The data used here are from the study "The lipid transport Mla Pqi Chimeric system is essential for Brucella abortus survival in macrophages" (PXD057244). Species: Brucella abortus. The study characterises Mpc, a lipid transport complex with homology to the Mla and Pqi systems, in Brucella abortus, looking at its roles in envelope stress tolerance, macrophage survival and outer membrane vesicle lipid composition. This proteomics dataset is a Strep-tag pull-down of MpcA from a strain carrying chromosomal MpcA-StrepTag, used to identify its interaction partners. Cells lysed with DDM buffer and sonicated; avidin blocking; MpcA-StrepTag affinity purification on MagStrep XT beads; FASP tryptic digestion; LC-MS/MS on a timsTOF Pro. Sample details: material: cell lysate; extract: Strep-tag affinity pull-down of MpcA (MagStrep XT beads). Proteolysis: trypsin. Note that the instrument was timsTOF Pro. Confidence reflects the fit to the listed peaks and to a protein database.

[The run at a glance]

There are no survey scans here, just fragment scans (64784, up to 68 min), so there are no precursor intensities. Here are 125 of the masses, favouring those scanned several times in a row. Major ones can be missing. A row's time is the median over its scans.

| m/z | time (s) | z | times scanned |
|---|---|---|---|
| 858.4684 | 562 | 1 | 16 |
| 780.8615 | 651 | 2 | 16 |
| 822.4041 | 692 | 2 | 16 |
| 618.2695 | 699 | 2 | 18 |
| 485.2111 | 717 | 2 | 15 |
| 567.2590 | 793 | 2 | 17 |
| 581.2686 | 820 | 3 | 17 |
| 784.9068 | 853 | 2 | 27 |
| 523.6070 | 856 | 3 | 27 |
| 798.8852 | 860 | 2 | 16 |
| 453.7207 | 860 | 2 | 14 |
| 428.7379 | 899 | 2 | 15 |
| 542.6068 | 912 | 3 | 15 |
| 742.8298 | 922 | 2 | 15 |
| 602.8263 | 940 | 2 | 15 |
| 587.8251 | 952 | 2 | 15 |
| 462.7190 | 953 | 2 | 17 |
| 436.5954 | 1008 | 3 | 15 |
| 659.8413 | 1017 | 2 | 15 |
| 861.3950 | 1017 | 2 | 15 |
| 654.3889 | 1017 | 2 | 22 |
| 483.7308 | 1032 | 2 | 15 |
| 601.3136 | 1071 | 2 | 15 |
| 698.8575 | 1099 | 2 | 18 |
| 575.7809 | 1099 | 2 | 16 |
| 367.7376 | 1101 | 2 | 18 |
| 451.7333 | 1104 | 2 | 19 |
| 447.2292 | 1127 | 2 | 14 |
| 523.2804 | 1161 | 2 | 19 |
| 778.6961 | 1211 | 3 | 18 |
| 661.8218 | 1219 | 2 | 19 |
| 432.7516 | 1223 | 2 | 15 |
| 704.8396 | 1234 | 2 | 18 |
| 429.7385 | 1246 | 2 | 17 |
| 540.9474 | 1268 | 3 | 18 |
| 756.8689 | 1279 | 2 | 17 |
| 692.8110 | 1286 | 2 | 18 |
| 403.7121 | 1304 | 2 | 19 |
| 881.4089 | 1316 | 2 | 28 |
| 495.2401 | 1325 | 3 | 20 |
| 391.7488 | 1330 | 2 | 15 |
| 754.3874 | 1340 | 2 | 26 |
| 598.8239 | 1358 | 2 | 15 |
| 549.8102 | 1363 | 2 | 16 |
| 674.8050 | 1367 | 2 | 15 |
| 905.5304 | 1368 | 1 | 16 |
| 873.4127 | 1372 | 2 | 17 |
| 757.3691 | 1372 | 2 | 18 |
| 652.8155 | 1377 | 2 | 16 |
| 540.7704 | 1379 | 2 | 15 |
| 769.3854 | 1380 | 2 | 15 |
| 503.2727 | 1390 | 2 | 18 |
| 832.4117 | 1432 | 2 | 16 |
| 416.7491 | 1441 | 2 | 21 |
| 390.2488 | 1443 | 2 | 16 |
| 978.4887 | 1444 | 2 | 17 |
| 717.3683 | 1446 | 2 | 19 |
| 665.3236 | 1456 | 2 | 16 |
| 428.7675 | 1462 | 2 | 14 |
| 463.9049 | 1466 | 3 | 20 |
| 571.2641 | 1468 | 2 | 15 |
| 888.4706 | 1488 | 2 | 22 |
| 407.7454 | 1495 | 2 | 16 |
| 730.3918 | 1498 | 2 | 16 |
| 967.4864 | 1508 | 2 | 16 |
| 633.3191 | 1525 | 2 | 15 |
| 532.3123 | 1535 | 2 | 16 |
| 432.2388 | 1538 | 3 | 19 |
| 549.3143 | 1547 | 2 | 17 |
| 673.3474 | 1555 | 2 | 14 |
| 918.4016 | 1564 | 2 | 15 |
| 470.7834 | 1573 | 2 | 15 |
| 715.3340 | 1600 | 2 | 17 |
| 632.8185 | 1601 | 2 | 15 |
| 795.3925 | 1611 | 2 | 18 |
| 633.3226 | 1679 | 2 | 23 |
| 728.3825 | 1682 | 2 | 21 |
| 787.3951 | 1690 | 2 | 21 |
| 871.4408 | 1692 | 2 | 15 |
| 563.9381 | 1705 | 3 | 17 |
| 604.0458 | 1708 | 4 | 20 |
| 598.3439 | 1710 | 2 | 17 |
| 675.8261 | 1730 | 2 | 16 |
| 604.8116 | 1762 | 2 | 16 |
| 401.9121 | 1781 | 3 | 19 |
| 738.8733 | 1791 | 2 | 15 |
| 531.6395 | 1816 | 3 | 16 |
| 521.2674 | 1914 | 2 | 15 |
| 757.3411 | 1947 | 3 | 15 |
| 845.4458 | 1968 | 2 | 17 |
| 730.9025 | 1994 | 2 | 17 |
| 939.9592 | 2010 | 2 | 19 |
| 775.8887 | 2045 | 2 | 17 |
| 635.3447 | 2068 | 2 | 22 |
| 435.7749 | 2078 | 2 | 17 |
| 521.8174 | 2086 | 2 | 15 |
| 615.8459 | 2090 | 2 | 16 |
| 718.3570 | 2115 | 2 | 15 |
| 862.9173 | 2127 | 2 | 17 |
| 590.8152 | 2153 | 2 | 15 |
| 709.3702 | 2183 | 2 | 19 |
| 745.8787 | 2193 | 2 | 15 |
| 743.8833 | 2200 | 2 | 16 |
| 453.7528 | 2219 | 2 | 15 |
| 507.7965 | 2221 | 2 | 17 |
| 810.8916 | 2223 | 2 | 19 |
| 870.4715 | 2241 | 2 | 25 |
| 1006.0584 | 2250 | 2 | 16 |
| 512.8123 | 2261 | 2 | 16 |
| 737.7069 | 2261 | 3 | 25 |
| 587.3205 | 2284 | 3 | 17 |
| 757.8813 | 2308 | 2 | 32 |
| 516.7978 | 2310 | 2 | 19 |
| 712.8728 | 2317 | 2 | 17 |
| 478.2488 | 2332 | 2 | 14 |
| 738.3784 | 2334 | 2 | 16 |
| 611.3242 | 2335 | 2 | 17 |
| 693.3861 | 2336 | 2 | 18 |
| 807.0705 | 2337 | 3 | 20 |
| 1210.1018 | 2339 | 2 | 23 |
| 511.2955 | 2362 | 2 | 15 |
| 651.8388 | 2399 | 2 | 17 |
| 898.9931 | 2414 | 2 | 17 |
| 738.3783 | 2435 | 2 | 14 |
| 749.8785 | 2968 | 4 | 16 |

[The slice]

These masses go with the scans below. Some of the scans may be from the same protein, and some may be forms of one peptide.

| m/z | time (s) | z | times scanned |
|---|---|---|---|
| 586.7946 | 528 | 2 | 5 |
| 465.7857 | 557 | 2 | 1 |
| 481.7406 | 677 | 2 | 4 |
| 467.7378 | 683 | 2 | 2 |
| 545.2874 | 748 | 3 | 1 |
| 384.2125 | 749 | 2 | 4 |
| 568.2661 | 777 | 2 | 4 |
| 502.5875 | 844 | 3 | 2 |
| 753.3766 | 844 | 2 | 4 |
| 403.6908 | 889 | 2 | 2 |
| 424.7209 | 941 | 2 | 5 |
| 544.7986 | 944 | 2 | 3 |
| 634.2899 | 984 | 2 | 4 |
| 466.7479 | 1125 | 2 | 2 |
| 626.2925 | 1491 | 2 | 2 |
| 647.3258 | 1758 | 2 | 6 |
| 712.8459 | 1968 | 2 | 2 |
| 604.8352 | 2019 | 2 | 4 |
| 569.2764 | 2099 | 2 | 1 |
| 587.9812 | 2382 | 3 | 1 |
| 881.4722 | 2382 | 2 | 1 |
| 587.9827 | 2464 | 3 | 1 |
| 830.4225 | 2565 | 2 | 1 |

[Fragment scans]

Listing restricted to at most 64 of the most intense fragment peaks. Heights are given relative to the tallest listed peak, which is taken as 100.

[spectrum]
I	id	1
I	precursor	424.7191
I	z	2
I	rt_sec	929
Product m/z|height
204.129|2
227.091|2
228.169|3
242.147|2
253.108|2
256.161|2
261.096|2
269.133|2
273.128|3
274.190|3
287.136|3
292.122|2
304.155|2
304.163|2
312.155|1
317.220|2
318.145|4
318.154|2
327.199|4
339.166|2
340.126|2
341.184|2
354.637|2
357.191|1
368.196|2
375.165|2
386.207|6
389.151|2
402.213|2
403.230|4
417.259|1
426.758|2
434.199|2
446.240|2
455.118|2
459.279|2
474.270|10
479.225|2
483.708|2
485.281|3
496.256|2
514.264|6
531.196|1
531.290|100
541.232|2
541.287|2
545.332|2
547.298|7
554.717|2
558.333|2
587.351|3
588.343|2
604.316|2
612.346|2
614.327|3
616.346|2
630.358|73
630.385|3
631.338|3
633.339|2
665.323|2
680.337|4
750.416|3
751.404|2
Candidate: SMVGAVER
Confidence: 0.99
Source protein: Ribosome-recycling factor (frr, Q57CY0)
Fragment matches: 287.136 = y2-NH3; 304.163 = y2; 318.145 = b3; 375.165 = b4; 386.207 = y3-NH3; 403.230 = y3; 474.270 = y4; 514.264 = y5-NH3; 531.290 = y5; 612.346 = y6-H2O; 630.358 = y6

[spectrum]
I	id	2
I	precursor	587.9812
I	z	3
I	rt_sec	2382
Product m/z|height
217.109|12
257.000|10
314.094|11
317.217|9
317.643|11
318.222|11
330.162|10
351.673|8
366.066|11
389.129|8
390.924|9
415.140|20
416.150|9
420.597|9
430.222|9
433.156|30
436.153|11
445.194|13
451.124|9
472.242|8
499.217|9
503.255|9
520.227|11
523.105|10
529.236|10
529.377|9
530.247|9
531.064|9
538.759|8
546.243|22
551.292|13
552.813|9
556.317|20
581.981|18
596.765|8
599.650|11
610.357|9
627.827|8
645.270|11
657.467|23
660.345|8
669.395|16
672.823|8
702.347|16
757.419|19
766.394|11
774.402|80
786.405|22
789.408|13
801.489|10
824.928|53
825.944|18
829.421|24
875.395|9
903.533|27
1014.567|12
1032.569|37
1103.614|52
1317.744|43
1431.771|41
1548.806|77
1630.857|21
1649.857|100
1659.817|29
Candidate: LTDDTIAEMDKIVAVK
Confidence: 0.99
Source protein: Ribosome-recycling factor (frr, Q57CY0)
Fragment matches: 317.217 = y3; 330.162 = b3; 433.156 = int. TDDT; 445.194 = b4; 529.377 = y5; 546.243 = b5; 581.981 = precursor-H2O^3; 657.467 = y6; 774.402 = y14^2; 824.928 = y15^2; 903.533 = y8; 1014.567 = y9-H2O; 1032.569 = y9; 1103.614 = y10; 1317.744 = y12; 1630.857 = y15-H2O

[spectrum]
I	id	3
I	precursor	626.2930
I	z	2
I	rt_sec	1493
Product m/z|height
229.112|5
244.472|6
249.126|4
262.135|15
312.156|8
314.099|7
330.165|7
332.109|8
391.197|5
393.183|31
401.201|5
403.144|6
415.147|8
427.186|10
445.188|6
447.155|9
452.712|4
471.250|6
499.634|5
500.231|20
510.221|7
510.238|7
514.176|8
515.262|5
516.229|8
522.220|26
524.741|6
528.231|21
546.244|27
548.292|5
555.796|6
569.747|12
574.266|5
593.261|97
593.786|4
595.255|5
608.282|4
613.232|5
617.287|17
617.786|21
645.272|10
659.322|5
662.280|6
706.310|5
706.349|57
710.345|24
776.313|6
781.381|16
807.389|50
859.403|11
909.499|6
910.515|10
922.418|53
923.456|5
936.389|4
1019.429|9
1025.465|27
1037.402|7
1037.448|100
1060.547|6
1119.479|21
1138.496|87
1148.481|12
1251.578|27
Relative to scan 2, this peptide measures about 510.35 Da lighter. Shared peaks include scan 2's b3, b4 and b5. Shifted by that mass, divided by the ion's charge: that scan's y8 to 393.183 (y3 here), y9 to 522.220 (y4 here), y10 to 593.261 (y5 here), y12 to 807.389 (y7 here), y15^2 to 569.747 (y10^2 here).
Candidate: LTDDTIAEMDK
Confidence: 0.99
Source protein: Ribosome-recycling factor (frr, Q57CY0)
Fragment matches: 262.135 = y2; 312.156 = b3-H2O; 314.099 = int. TDD-H2O; 330.165 = b3; 332.109 = int. TDD; 393.183 = y3; 401.201 = int. DTIA; 427.186 = b4-H2O; 445.188 = b4; 447.155 = int. AEMD; 452.712 = y8-H2O^2; 510.221 = y9-H2O^2; 522.220 = y4; 528.231 = b5-H2O; 546.244 = b5; 569.747 = y10^2; 593.261 = y5; 617.287 = precursor-H2O^2; 617.786 = precursor-NH3^2; 659.322 = b6; 706.349 = y6; 807.389 = y7; 859.403 = b8; 922.418 = y8; 1019.429 = y9-H2O; 1037.448 = y9; 1138.496 = y10; 1251.578 = precursor

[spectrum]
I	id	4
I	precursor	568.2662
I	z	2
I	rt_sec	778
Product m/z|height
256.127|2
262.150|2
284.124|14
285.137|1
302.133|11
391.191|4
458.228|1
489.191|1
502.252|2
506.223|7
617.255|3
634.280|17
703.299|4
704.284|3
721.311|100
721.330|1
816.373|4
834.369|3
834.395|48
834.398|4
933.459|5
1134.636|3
Candidate: DSVISQDESR
Confidence: 0.99
Source protein: Ribosome-recycling factor (frr, Q57CY0)
Fragment matches: 262.150 = y2; 284.124 = b3-H2O; 302.133 = b3; 391.191 = y3; 458.228 = y8-H2O^2; 489.191 = y4-NH3; 502.252 = b5; 506.223 = y4; 617.255 = y5-NH3; 634.280 = y5; 703.299 = y6-H2O; 704.284 = y6-NH3; 721.311 = y6; 816.373 = y7-H2O; 834.395 = y7; 933.459 = y8

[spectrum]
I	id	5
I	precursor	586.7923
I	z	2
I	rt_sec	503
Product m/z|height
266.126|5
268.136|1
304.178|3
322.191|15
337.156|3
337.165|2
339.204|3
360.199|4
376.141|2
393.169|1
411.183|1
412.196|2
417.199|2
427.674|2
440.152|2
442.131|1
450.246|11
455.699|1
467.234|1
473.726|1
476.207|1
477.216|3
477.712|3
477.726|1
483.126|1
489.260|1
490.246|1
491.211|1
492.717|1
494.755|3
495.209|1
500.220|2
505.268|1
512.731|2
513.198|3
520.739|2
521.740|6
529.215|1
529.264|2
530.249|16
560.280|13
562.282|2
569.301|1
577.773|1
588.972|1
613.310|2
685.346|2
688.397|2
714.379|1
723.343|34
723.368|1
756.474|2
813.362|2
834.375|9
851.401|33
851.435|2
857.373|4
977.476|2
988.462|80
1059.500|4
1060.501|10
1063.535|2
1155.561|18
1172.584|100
Candidate: IAHQYAEQGR
Confidence: 0.99
Source protein: Ribosome-recycling factor (frr, Q57CY0)
Fragment matches: 266.126 = int. HQ; 304.178 = b3-H2O; 322.191 = b3; 337.165 = int. AHQ; 360.199 = y3; 417.199 = y7-H2O^2; 450.246 = b4; 521.740 = y9-NH3^2; 530.249 = y9^2; 560.280 = y5; 613.310 = b5; 723.343 = y6; 834.375 = y7-NH3; 851.401 = y7; 988.462 = y8; 1059.500 = y9; 1172.584 = precursor

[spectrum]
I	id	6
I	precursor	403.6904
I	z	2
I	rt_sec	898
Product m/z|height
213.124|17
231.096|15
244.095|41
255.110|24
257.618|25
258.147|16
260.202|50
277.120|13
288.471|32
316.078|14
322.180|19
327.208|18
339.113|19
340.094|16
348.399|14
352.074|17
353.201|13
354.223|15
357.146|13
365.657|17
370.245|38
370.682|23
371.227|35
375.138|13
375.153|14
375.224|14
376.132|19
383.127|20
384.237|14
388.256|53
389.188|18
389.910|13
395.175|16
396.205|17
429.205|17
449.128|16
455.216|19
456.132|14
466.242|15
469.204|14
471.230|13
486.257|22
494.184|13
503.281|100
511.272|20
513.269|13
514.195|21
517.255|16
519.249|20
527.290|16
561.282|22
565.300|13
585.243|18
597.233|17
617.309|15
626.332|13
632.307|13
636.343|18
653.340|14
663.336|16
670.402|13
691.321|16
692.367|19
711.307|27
Candidate: DGMDQLK
Confidence: 0.90
Source protein: Ribosome-recycling factor (frr, Q57CY0)
Fragment matches: 260.202 = y2; 370.245 = y3-H2O; 371.227 = y3-NH3; 388.256 = y3; 395.175 = precursor-NH3^2; 486.257 = y4-NH3; 503.281 = y4

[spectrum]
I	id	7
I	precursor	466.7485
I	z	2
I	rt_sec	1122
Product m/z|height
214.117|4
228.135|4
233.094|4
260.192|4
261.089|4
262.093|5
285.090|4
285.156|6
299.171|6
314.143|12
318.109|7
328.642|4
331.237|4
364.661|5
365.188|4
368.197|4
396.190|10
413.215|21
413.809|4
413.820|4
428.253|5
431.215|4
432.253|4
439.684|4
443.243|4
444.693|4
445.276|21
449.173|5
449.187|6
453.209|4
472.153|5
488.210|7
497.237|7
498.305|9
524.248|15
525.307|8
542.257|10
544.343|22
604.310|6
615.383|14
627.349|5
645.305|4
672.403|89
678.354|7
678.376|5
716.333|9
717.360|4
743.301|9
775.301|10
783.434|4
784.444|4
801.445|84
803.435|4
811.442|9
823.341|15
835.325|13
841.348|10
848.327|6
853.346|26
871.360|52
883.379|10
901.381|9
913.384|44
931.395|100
Candidate: MEGAVNALK
Confidence: 0.99
Source protein: Ribosome-recycling factor (frr, Q57CY0)
Fragment matches: 228.135 = int. GAV; 233.094 = a2; 260.192 = y2; 261.089 = b2; 285.156 = int. AVN; 299.171 = int. NAL; 318.109 = b3; 331.237 = y3; 428.253 = y4-NH3; 445.276 = y4; 488.210 = b5; 544.343 = y5; 615.383 = y6; 672.403 = y7; 783.434 = y8-H2O; 801.445 = y8

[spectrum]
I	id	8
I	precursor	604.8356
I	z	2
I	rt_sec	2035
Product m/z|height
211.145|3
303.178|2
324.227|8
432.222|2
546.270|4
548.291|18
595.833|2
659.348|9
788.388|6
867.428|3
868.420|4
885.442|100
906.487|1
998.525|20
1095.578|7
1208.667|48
Candidate: IPLPELNEQR
Confidence: 0.99
Source protein: Ribosome-recycling factor (frr, Q57CY0)
Fragment matches: 211.145 = b2; 303.178 = y2; 324.227 = b3; 432.222 = y3; 546.270 = y4; 548.291 = y9^2; 595.833 = precursor-H2O^2; 659.348 = y5; 788.388 = y6; 867.428 = y7-H2O; 868.420 = y7-NH3; 885.442 = y7; 906.487 = b8; 998.525 = y8; 1095.578 = y9; 1208.667 = precursor

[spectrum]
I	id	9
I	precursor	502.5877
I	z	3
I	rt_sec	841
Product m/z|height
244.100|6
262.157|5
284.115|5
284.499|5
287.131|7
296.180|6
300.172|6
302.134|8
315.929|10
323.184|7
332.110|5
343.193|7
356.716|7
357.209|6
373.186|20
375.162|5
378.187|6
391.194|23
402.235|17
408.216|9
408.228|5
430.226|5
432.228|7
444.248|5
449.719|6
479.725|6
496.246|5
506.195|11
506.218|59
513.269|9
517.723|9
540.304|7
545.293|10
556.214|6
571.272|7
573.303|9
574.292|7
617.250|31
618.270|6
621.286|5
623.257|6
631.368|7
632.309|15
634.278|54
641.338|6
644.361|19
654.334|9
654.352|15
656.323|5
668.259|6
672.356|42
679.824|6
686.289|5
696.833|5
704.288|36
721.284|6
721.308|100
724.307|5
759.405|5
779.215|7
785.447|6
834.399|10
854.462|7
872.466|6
Relative to scan 4, the neutral mass is about 370.22 Da heavier. The peaks in common include scan 4's y3, y4, y5, y6 and y7. Moved by the same mass: that scan's b3 to 672.356 (b6 here), b5 to 872.466 (b8 here).
Candidate: LEKDSVISQDESR
Confidence: 0.99
Source protein: Ribosome-recycling factor (frr, Q57CY0)
Fragment matches: 302.134 = int. DSV; 332.110 = int. DES; 373.186 = y3-H2O; 391.194 = y3; 430.226 = int. KDSV; 506.218 = y4; 617.250 = y5-NH3; 632.309 = y11^2; 634.278 = y5; 644.361 = a6; 654.352 = b6-H2O; 672.356 = b6; 696.833 = y12^2; 704.288 = y6-NH3; 721.308 = y6; 785.447 = b7; 834.399 = y7; 854.462 = b8-H2O; 872.466 = b8

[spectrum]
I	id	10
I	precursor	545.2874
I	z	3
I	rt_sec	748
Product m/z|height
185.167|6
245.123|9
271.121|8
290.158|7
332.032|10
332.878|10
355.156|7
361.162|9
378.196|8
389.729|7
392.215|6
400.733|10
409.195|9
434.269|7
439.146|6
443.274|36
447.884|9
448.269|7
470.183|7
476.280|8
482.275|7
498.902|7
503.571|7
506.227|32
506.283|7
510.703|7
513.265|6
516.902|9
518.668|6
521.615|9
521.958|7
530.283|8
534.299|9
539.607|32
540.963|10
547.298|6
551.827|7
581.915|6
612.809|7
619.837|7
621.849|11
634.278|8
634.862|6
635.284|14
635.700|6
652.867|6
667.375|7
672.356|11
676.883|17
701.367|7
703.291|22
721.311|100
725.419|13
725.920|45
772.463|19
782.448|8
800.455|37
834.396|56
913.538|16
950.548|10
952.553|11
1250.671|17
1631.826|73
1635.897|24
Compared with scan 9, this peptide measures about 128.10 Da heavier. The peaks in common include that scan's y4, y5, y6 and y7. Shifted by that mass: that scan's b6 to 800.455 (b7 here), b7 to 913.538 (b8 here).
Candidate: KLEKDSVISQDESR
Confidence: 0.90
Source protein: Ribosome-recycling factor (frr, Q57CY0)
Fragment matches: 245.123 = y2-NH3; 361.162 = y6^2; 392.215 = b7-NH3^2; 400.733 = b7^2; 409.195 = y7-NH3^2; 448.269 = b8-H2O^2; 506.227 = y4; 539.607 = precursor-NH3^3; 634.278 = y5; 703.291 = y6-H2O; 721.311 = y6; 772.463 = a7; 782.448 = b7-H2O; 800.455 = b7; 834.396 = y7; 913.538 = b8

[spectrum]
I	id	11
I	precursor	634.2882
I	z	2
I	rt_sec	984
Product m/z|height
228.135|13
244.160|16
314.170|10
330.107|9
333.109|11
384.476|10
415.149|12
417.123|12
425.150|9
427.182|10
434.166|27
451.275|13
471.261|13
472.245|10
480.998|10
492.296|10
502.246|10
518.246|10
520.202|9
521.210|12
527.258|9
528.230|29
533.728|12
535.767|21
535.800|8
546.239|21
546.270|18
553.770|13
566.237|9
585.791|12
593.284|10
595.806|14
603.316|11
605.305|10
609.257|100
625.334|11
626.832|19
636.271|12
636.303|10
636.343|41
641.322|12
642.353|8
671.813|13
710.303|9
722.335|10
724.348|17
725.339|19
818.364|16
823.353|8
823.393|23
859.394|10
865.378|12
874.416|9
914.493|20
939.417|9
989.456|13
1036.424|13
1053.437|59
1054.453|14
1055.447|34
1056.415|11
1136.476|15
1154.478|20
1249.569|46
Against scan 3, this peptide measures about 15.99 Da heavier. Shared peaks include that scan's b5 and b8. Shifted by that mass: that scan's y5 to 609.257, y6 to 722.335, y7 to 823.393, y9 to 1053.437, y10 to 1154.478.
Candidate: LTDDTIAEM[Oxidation]DK
Confidence: 0.99
Source protein: Ribosome-recycling factor (frr, Q57CY0)
Fragment matches: 314.170 = int. IAE; 427.182 = b4-H2O; 518.246 = a5; 520.202 = y4-H2O; 528.230 = b5-H2O; 546.239 = b5; 609.257 = y5; 641.322 = b6-H2O; 722.335 = y6; 823.393 = y7; 859.394 = b8; 874.416 = y8-CH4SO; 1036.424 = y9-NH3; 1053.437 = y9; 1136.476 = y10-H2O; 1154.478 = y10

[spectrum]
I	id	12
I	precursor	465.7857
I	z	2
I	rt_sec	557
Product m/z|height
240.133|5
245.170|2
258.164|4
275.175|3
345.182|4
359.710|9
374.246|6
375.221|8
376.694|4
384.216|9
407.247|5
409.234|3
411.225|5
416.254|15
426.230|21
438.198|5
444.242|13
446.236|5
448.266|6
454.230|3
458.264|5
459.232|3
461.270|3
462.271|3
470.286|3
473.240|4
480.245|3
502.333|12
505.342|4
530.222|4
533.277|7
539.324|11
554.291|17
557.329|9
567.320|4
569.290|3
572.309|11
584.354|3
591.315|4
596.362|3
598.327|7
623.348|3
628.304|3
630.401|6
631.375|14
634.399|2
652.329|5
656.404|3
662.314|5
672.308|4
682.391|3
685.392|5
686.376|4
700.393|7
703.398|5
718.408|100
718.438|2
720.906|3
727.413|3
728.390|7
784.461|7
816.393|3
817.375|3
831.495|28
Candidate: VLSEKVQK
Confidence: 0.99
Source protein: Ribosome-recycling factor (frr, Q57CY0)
Fragment matches: 275.175 = y2; 359.710 = y6^2; 374.246 = y3; 384.216 = b7-NH3^2; 407.247 = y7-H2O^2; 411.225 = b4-H2O; 416.254 = y7^2; 458.264 = int. LSEK; 502.333 = y4; 539.324 = b5-H2O; 557.329 = b5; 631.375 = y5; 656.404 = b6; 700.393 = y6-H2O; 718.408 = y6; 784.461 = b7; 831.495 = y7

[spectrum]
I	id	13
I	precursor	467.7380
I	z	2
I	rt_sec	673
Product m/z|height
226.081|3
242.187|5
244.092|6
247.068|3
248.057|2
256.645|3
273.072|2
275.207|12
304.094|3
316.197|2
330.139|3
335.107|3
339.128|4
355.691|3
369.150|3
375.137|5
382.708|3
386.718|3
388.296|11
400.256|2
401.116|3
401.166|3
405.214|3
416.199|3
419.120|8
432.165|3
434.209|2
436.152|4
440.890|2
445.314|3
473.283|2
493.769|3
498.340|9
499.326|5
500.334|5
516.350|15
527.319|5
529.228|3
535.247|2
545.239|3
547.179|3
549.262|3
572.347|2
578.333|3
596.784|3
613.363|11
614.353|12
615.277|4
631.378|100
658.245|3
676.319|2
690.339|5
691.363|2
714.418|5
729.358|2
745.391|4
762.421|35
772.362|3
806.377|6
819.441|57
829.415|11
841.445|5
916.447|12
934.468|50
Compared with scan 6, this peptide measures about 128.10 Da heavier. Shifted by that mass: scan 6's y2 to 388.296 (y3 here), y3 to 516.350 (y4 here), y4 to 631.378 (y5 here).
Candidate: DGMDQLKK
Confidence: 0.99
Source protein: Ribosome-recycling factor (frr, Q57CY0)
Fragment matches: 242.187 = int. LK; 244.092 = int. DQ; 275.207 = y2; 304.094 = b3; 316.197 = y5^2; 388.296 = y3; 401.116 = b4-H2O; 419.120 = b4; 498.340 = y4-H2O; 499.326 = y4-NH3; 516.350 = y4; 547.179 = b5; 613.363 = y5-H2O; 614.353 = y5-NH3; 631.378 = y5; 745.391 = y6-NH3; 762.421 = y6; 819.441 = y7; 934.468 = precursor

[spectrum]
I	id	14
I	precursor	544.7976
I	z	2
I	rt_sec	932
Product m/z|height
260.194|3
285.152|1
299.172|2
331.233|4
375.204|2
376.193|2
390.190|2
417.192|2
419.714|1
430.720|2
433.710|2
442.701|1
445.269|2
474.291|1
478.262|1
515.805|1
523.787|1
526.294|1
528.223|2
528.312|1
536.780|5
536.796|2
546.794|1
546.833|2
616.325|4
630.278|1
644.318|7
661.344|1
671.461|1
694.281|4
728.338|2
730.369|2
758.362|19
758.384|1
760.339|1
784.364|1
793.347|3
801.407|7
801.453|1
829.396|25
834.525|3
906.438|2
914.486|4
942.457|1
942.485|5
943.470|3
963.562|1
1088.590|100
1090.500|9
Relative to scan 7, the neutral mass is about 156.10 Da heavier. Recurring here: that scan's y2, y3, y4 and y8. Moved by the same mass: that scan's b2 to 417.192 (b3 here), b5 to 644.318 (b6 here).
Candidate: RMEGAVNALK
Confidence: 0.99
Source protein: Ribosome-recycling factor (frr, Q57CY0)
Fragment matches: 260.194 = y2; 299.172 = int. NAL; 331.233 = y3; 417.192 = b3; 445.269 = y4; 528.223 = b5-NH3; 616.325 = a6; 644.318 = b6; 730.369 = a7; 758.362 = b7; 801.407 = a8; 801.453 = y8; 829.396 = b8; 914.486 = y9-H2O; 942.485 = b9; 1088.590 = precursor

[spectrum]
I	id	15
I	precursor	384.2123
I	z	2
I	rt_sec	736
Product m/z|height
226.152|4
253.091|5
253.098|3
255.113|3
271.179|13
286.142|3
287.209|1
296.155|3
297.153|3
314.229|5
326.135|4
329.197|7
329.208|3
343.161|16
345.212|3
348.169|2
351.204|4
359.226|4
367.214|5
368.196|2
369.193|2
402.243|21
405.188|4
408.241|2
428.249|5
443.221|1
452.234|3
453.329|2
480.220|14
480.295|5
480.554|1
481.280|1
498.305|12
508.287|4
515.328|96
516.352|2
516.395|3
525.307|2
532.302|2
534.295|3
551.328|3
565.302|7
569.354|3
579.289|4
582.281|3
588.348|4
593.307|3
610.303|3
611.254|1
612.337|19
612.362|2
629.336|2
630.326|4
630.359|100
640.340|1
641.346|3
Candidate: HDLGGLR
Confidence: 0.99
Source protein: Ribosome-recycling factor (frr, Q57CY0)
Fragment matches: 253.091 = b2; 271.179 = y2-NH3; 297.153 = b6^2; 343.161 = int. DLGG; 348.169 = b3-H2O; 402.243 = y4; 405.188 = b4-H2O; 480.220 = b5; 498.305 = y5-NH3; 515.328 = y5; 593.307 = b6; 612.337 = y6-H2O; 630.359 = y6

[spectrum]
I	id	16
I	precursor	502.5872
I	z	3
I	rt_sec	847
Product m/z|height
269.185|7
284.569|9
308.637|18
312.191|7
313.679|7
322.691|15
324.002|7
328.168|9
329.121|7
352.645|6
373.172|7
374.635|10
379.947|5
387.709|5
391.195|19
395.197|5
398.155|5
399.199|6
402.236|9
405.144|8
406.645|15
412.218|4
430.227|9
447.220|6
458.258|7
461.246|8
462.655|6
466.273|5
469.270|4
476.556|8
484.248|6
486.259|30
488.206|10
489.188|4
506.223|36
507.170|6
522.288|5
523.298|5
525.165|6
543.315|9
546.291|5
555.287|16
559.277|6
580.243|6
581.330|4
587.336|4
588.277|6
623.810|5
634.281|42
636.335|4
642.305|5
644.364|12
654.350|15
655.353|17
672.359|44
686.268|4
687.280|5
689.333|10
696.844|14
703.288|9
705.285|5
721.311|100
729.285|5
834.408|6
The same precursor as scan 9 and at about the same time. Recurring here: scan 9's b6, y3, y4, y5, y6 and y12^2.
Candidate: LEKDSVISQDESR
Confidence: 0.99
Source protein: Ribosome-recycling factor (frr, Q57CY0)
Fragment matches: 308.637 = y5-H2O^2; 328.168 = b6-NH3^2; 352.645 = y6-NH3^2; 373.172 = int. EKD; 391.195 = y3; 486.259 = b4; 506.223 = y4; 634.281 = y5; 644.364 = a6; 654.350 = b6-H2O; 672.359 = b6; 696.844 = y12^2; 721.311 = y6

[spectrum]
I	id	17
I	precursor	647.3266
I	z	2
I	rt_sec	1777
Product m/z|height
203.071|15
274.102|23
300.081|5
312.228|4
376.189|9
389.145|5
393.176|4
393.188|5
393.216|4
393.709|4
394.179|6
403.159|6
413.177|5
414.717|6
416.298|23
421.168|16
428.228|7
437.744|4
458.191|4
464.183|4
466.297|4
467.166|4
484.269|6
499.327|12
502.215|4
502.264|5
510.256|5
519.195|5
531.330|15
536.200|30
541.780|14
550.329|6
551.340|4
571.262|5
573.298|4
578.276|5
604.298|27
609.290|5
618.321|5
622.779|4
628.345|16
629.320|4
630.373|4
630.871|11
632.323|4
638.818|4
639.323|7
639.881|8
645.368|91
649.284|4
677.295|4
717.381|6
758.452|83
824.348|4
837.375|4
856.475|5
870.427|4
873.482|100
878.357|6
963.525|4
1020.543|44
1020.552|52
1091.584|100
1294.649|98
Candidate: SDAFDINDLKR
Confidence: 0.99
Source protein: Ribosome-recycling factor (frr, Q57CY0)
Fragment matches: 274.102 = b3; 376.189 = int. FDI; 393.176 = a4; 403.159 = b4-H2O; 416.298 = y3; 421.168 = b4; 458.191 = int. DIND; 502.264 = y8-NH3^2; 531.330 = y4; 536.200 = b5; 628.345 = y5-NH3; 638.818 = precursor-NH3^2; 645.368 = y5; 649.284 = b6; 758.452 = y6; 873.482 = y7; 878.357 = b8; 1020.543 = y8; 1091.584 = y9

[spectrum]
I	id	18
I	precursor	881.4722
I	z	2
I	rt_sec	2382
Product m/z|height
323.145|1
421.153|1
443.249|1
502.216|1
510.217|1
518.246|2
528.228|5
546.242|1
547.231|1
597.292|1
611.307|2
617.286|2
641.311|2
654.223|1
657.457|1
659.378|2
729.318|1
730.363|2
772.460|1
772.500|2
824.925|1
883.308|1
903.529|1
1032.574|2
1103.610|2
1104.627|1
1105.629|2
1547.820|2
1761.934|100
Same neutral mass as scan 2, in a different charge state and at about the same time. Recurring here: scan 2's b5, y6, y8, y9, y10 and y15^2.
Candidate: LTDDTIAEMDKIVAVK
Confidence: 0.99
Source protein: Ribosome-recycling factor (frr, Q57CY0)
Fragment matches: 518.246 = a5; 528.228 = b5-H2O; 546.242 = b5; 617.286 = b11^2; 641.311 = b6-H2O; 657.457 = y6; 659.378 = y12^2; 730.363 = b7; 772.500 = y7; 824.925 = y15^2; 903.529 = y8; 1032.574 = y9; 1103.610 = y10; 1547.820 = y14; 1761.934 = precursor

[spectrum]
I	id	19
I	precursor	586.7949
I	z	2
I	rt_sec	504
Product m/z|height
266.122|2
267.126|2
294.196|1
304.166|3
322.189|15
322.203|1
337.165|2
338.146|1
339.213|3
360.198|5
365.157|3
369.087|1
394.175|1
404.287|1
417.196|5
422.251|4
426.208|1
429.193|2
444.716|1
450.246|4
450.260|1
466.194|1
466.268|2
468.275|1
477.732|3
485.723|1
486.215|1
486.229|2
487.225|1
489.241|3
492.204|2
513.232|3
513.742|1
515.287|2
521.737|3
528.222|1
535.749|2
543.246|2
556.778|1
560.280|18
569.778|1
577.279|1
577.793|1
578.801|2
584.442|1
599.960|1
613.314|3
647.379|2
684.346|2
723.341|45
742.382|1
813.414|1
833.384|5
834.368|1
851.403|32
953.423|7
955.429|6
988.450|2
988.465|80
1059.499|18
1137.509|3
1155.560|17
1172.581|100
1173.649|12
The same precursor as scan 5 and at about the same time. Shared peaks include scan 5's b4, b5, y3, y5, y6, y7, y8 and y9.
Candidate: IAHQYAEQGR
Confidence: 0.99
Source protein: Ribosome-recycling factor (frr, Q57CY0)
Fragment matches: 294.196 = a3; 322.189 = b3; 337.165 = int. AHQ; 360.198 = y3; 417.196 = y7-H2O^2; 422.251 = a4; 426.208 = y7^2; 450.246 = b4; 485.723 = y8-H2O^2; 486.215 = y8-NH3^2; 489.241 = y4; 521.737 = y9-NH3^2; 543.246 = y5-NH3; 560.280 = y5; 577.793 = precursor-H2O^2; 613.314 = b5; 684.346 = b6; 723.341 = y6; 833.384 = y7-H2O; 834.368 = y7-NH3; 851.403 = y7; 988.465 = y8; 1059.499 = y9; 1172.581 = precursor

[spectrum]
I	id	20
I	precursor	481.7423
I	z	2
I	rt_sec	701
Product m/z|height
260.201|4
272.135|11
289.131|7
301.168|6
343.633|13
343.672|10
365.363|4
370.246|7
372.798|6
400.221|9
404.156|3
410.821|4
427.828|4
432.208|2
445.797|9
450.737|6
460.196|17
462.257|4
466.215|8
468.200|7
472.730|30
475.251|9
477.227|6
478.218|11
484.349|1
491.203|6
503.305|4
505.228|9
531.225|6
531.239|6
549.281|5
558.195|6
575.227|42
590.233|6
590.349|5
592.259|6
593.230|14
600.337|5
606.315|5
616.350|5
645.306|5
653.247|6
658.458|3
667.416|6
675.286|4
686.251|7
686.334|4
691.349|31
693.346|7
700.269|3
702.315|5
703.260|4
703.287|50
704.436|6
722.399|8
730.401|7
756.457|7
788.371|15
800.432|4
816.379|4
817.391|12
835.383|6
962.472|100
Candidate: RDGMDQLK
Confidence: 0.98
Source protein: Ribosome-recycling factor (frr, Q57CY0)
Fragment matches: 260.201 = y2; 272.135 = b2; 301.168 = a3; 343.633 = b6-NH3^2; 370.246 = y3-H2O; 432.208 = a4; 460.196 = b4; 472.730 = precursor-H2O^2; 558.195 = b5-NH3; 575.227 = b5; 686.251 = b6-NH3; 691.349 = y6; 703.287 = b6; 788.371 = y7-H2O; 816.379 = b7; 962.472 = precursor

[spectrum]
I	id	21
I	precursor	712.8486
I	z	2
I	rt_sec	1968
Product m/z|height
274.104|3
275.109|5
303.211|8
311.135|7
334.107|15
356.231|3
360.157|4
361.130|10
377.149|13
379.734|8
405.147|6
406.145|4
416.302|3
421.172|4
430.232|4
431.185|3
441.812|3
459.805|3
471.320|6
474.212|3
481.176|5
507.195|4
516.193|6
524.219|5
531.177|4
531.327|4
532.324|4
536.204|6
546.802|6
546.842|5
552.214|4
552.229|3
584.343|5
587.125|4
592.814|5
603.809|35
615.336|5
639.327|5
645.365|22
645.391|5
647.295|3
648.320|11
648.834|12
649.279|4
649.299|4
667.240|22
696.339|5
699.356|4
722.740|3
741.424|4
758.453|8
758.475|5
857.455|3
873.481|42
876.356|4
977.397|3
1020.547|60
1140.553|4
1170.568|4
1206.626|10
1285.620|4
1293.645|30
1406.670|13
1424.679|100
Relative to scan 17, the neutral mass is about 131.04 Da heavier. The peaks in common include that scan's y3, y4, y5, y6, y7 and y8. Shifted by that mass: that scan's b3 to 405.147 (b4 here), b4 to 552.214 (b5 here), b5 to 667.240 (b6 here).
Candidate: MSDAFDINDLKR
Confidence: 0.99
Source protein: Ribosome-recycling factor (frr, Q57CY0)
Fragment matches: 274.104 = int. SDA; 303.211 = y2; 334.107 = b3; 377.149 = a4; 379.734 = y6^2; 405.147 = b4; 416.302 = y3; 421.172 = int. SDAF; 524.219 = a5; 531.327 = y4; 552.214 = b5; 603.809 = y10^2; 645.365 = y5; 667.240 = b6; 741.424 = y6-NH3; 758.453 = y6; 873.481 = y7; 876.356 = b8-H2O; 1020.547 = y8; 1206.626 = y10; 1293.645 = y11; 1424.679 = precursor

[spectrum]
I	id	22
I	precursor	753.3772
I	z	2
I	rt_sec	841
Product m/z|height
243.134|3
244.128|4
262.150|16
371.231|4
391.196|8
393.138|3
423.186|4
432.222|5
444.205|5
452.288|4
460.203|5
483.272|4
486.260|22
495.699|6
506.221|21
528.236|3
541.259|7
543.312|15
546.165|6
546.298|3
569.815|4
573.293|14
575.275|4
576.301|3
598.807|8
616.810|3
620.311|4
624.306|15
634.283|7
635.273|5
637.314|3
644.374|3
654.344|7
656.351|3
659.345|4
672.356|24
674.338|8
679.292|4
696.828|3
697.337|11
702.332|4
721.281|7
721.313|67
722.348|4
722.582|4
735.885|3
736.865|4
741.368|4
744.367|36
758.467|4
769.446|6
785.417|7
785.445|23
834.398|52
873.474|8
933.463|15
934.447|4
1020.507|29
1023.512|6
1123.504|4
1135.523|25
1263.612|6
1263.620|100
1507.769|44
The same neutral mass as scan 16, in a different charge state and at about the same time. The peaks in common include scan 16's b4, b6, y3, y4, y5, y6 and y12^2.
Candidate: LEKDSVISQDESR
Confidence: 0.99
Source protein: Ribosome-recycling factor (frr, Q57CY0)
Fragment matches: 243.134 = b2; 244.128 = int. KD; 262.150 = y2; 371.231 = b3; 391.196 = y3; 460.203 = int. EKDS; 486.260 = b4; 506.221 = y4; 573.293 = b5; 634.283 = y5; 654.344 = b6-H2O; 672.356 = b6; 696.828 = y12^2; 721.313 = y6; 744.367 = precursor-H2O^2; 785.445 = b7; 834.398 = y7; 933.463 = y8; 1020.507 = y9; 1135.523 = y10; 1263.620 = y11

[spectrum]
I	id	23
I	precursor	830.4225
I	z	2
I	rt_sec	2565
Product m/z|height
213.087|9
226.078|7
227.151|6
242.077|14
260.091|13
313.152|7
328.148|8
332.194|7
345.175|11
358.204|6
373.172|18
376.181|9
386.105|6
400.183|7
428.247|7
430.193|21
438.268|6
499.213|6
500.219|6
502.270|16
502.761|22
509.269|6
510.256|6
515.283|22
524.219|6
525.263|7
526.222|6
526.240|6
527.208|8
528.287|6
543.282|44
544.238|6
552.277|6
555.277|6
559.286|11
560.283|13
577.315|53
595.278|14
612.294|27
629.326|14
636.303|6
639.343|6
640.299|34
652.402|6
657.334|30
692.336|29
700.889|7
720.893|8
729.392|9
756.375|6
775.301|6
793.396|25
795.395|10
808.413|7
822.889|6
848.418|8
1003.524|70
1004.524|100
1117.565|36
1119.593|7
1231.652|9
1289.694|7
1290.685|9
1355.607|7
Candidate: DSGLGLNPITDGMTLR
Confidence: 0.99
Source protein: Ribosome-recycling factor (frr, Q57CY0)
Fragment matches: 242.077 = b3-H2O; 260.091 = b3; 345.175 = a4; 373.172 = b4; 430.193 = b5; 438.268 = int. LNPI; 502.270 = y9^2; 515.283 = a6; 525.263 = b6-H2O; 543.282 = b6; 559.286 = y10^2; 560.283 = y5-NH3; 577.315 = y5; 640.299 = b7-NH3; 692.336 = y6; 700.889 = y13^2; 720.893 = y14-NH3^2; 729.392 = y14^2; 793.396 = y7; 1003.524 = y9; 1117.565 = y10; 1355.607 = b14-NH3

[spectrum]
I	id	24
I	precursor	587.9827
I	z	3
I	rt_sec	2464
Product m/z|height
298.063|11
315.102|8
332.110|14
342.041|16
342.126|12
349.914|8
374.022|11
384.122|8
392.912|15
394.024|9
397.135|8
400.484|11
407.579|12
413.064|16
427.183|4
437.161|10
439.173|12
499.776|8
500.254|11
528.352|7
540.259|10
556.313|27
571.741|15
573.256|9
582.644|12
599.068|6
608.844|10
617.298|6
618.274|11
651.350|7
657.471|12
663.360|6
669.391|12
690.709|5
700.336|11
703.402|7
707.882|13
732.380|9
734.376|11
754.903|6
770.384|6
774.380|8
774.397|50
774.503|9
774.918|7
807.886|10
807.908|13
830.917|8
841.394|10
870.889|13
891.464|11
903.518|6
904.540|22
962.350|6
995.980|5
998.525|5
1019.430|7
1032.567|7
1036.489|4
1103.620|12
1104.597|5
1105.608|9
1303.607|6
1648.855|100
The same neutral mass as scan 18, at another charge. The peaks in common include that scan's b11^2, y6, y8, y9 and y10.
Candidate: LTDDTIAEMDKIVAVK
Confidence: 0.99
Source protein: Ribosome-recycling factor (frr, Q57CY0)
Fragment matches: 332.110 = int. TDD; 427.183 = b4-H2O; 608.844 = y11^2; 617.298 = b11^2; 657.471 = y6; 707.882 = y13-H2O^2; 774.397 = y14^2; 841.394 = b8-H2O; 903.518 = y8; 1032.567 = y9; 1103.620 = y10; 1648.855 = y15

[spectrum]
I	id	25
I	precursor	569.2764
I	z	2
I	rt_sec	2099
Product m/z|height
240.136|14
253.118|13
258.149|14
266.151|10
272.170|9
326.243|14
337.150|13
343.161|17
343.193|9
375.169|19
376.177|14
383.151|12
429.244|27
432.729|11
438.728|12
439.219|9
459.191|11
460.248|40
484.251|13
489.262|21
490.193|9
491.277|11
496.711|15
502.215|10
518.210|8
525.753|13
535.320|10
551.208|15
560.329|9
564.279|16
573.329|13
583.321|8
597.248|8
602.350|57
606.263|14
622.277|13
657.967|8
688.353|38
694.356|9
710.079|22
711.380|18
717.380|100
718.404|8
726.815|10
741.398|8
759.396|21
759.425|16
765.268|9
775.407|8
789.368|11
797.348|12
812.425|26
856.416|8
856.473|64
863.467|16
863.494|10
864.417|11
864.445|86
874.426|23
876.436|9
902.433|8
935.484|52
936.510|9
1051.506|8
Relative to scan 17, this peptide measures about 156.10 Da lighter. Shifted by that mass: that scan's y5 to 489.262 (y4 here), y6 to 602.350 (y5 here), y7 to 717.380 (y6 here), y8 to 864.445 (y7 here), y9 to 935.484 (y8 here).
Candidate: SDAFDINDLK
Confidence: 0.99
Source protein: Ribosome-recycling factor (frr, Q57CY0)
Fragment matches: 343.161 = int. DIN; 432.729 = y7^2; 489.262 = y4; 525.753 = y9^2; 602.350 = y5; 717.380 = y6; 864.445 = y7; 935.484 = y8
Probable second peptide in the scan: LLVTGGLPDPR/2 at m/z 569.33, with 272.170 = y2; 326.243 = b3; 484.251 = y4; 711.380 = y7; 812.425 = y8

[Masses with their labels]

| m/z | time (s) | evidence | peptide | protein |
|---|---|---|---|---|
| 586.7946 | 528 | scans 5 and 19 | IAHQYAEQGR | frr |
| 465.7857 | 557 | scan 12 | VLSEKVQK | frr |
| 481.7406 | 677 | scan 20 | RDGMDQLK | frr |
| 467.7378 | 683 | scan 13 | DGMDQLKK | frr |
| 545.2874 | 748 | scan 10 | KLEKDSVISQDESR | frr |
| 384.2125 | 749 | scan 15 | HDLGGLR | frr |
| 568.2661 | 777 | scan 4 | DSVISQDESR | frr |
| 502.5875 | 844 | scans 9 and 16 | LEKDSVISQDESR | frr |
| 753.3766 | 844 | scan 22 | LEKDSVISQDESR | frr |
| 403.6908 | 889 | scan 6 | DGMDQLK | frr |
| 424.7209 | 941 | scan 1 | SMVGAVER | frr |
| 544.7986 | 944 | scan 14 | RMEGAVNALK | frr |
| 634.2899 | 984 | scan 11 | LTDDTIAEM[Oxidation]DK | frr |
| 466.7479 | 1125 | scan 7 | MEGAVNALK | frr |
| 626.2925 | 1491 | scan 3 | LTDDTIAEMDK | frr |
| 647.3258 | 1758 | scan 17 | SDAFDINDLKR | frr |
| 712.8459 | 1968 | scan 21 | MSDAFDINDLKR | frr |
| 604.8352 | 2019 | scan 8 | IPLPELNEQR | frr |
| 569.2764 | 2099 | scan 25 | SDAFDINDLK | frr |
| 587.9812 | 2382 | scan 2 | LTDDTIAEMDKIVAVK | frr |
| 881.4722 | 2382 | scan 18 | LTDDTIAEMDKIVAVK | frr |
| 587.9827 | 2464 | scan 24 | LTDDTIAEMDKIVAVK | frr |
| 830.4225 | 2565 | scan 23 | DSGLGLNPITDGMTLR | frr |

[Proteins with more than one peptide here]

- Scans 1, 2, 3, 4, 5, 6, 7, 8, 9, 10, 11, 12, 13, 14, 15, 16, 17, 18, 19, 20, 21, 22, 23, 24 and 25: 19 peptides of Ribosome-recycling factor (frr, Q57CY0). These scans cover residues 1-29, 74-81, 85-110, 117-126 and 134-179 of its 186 residues.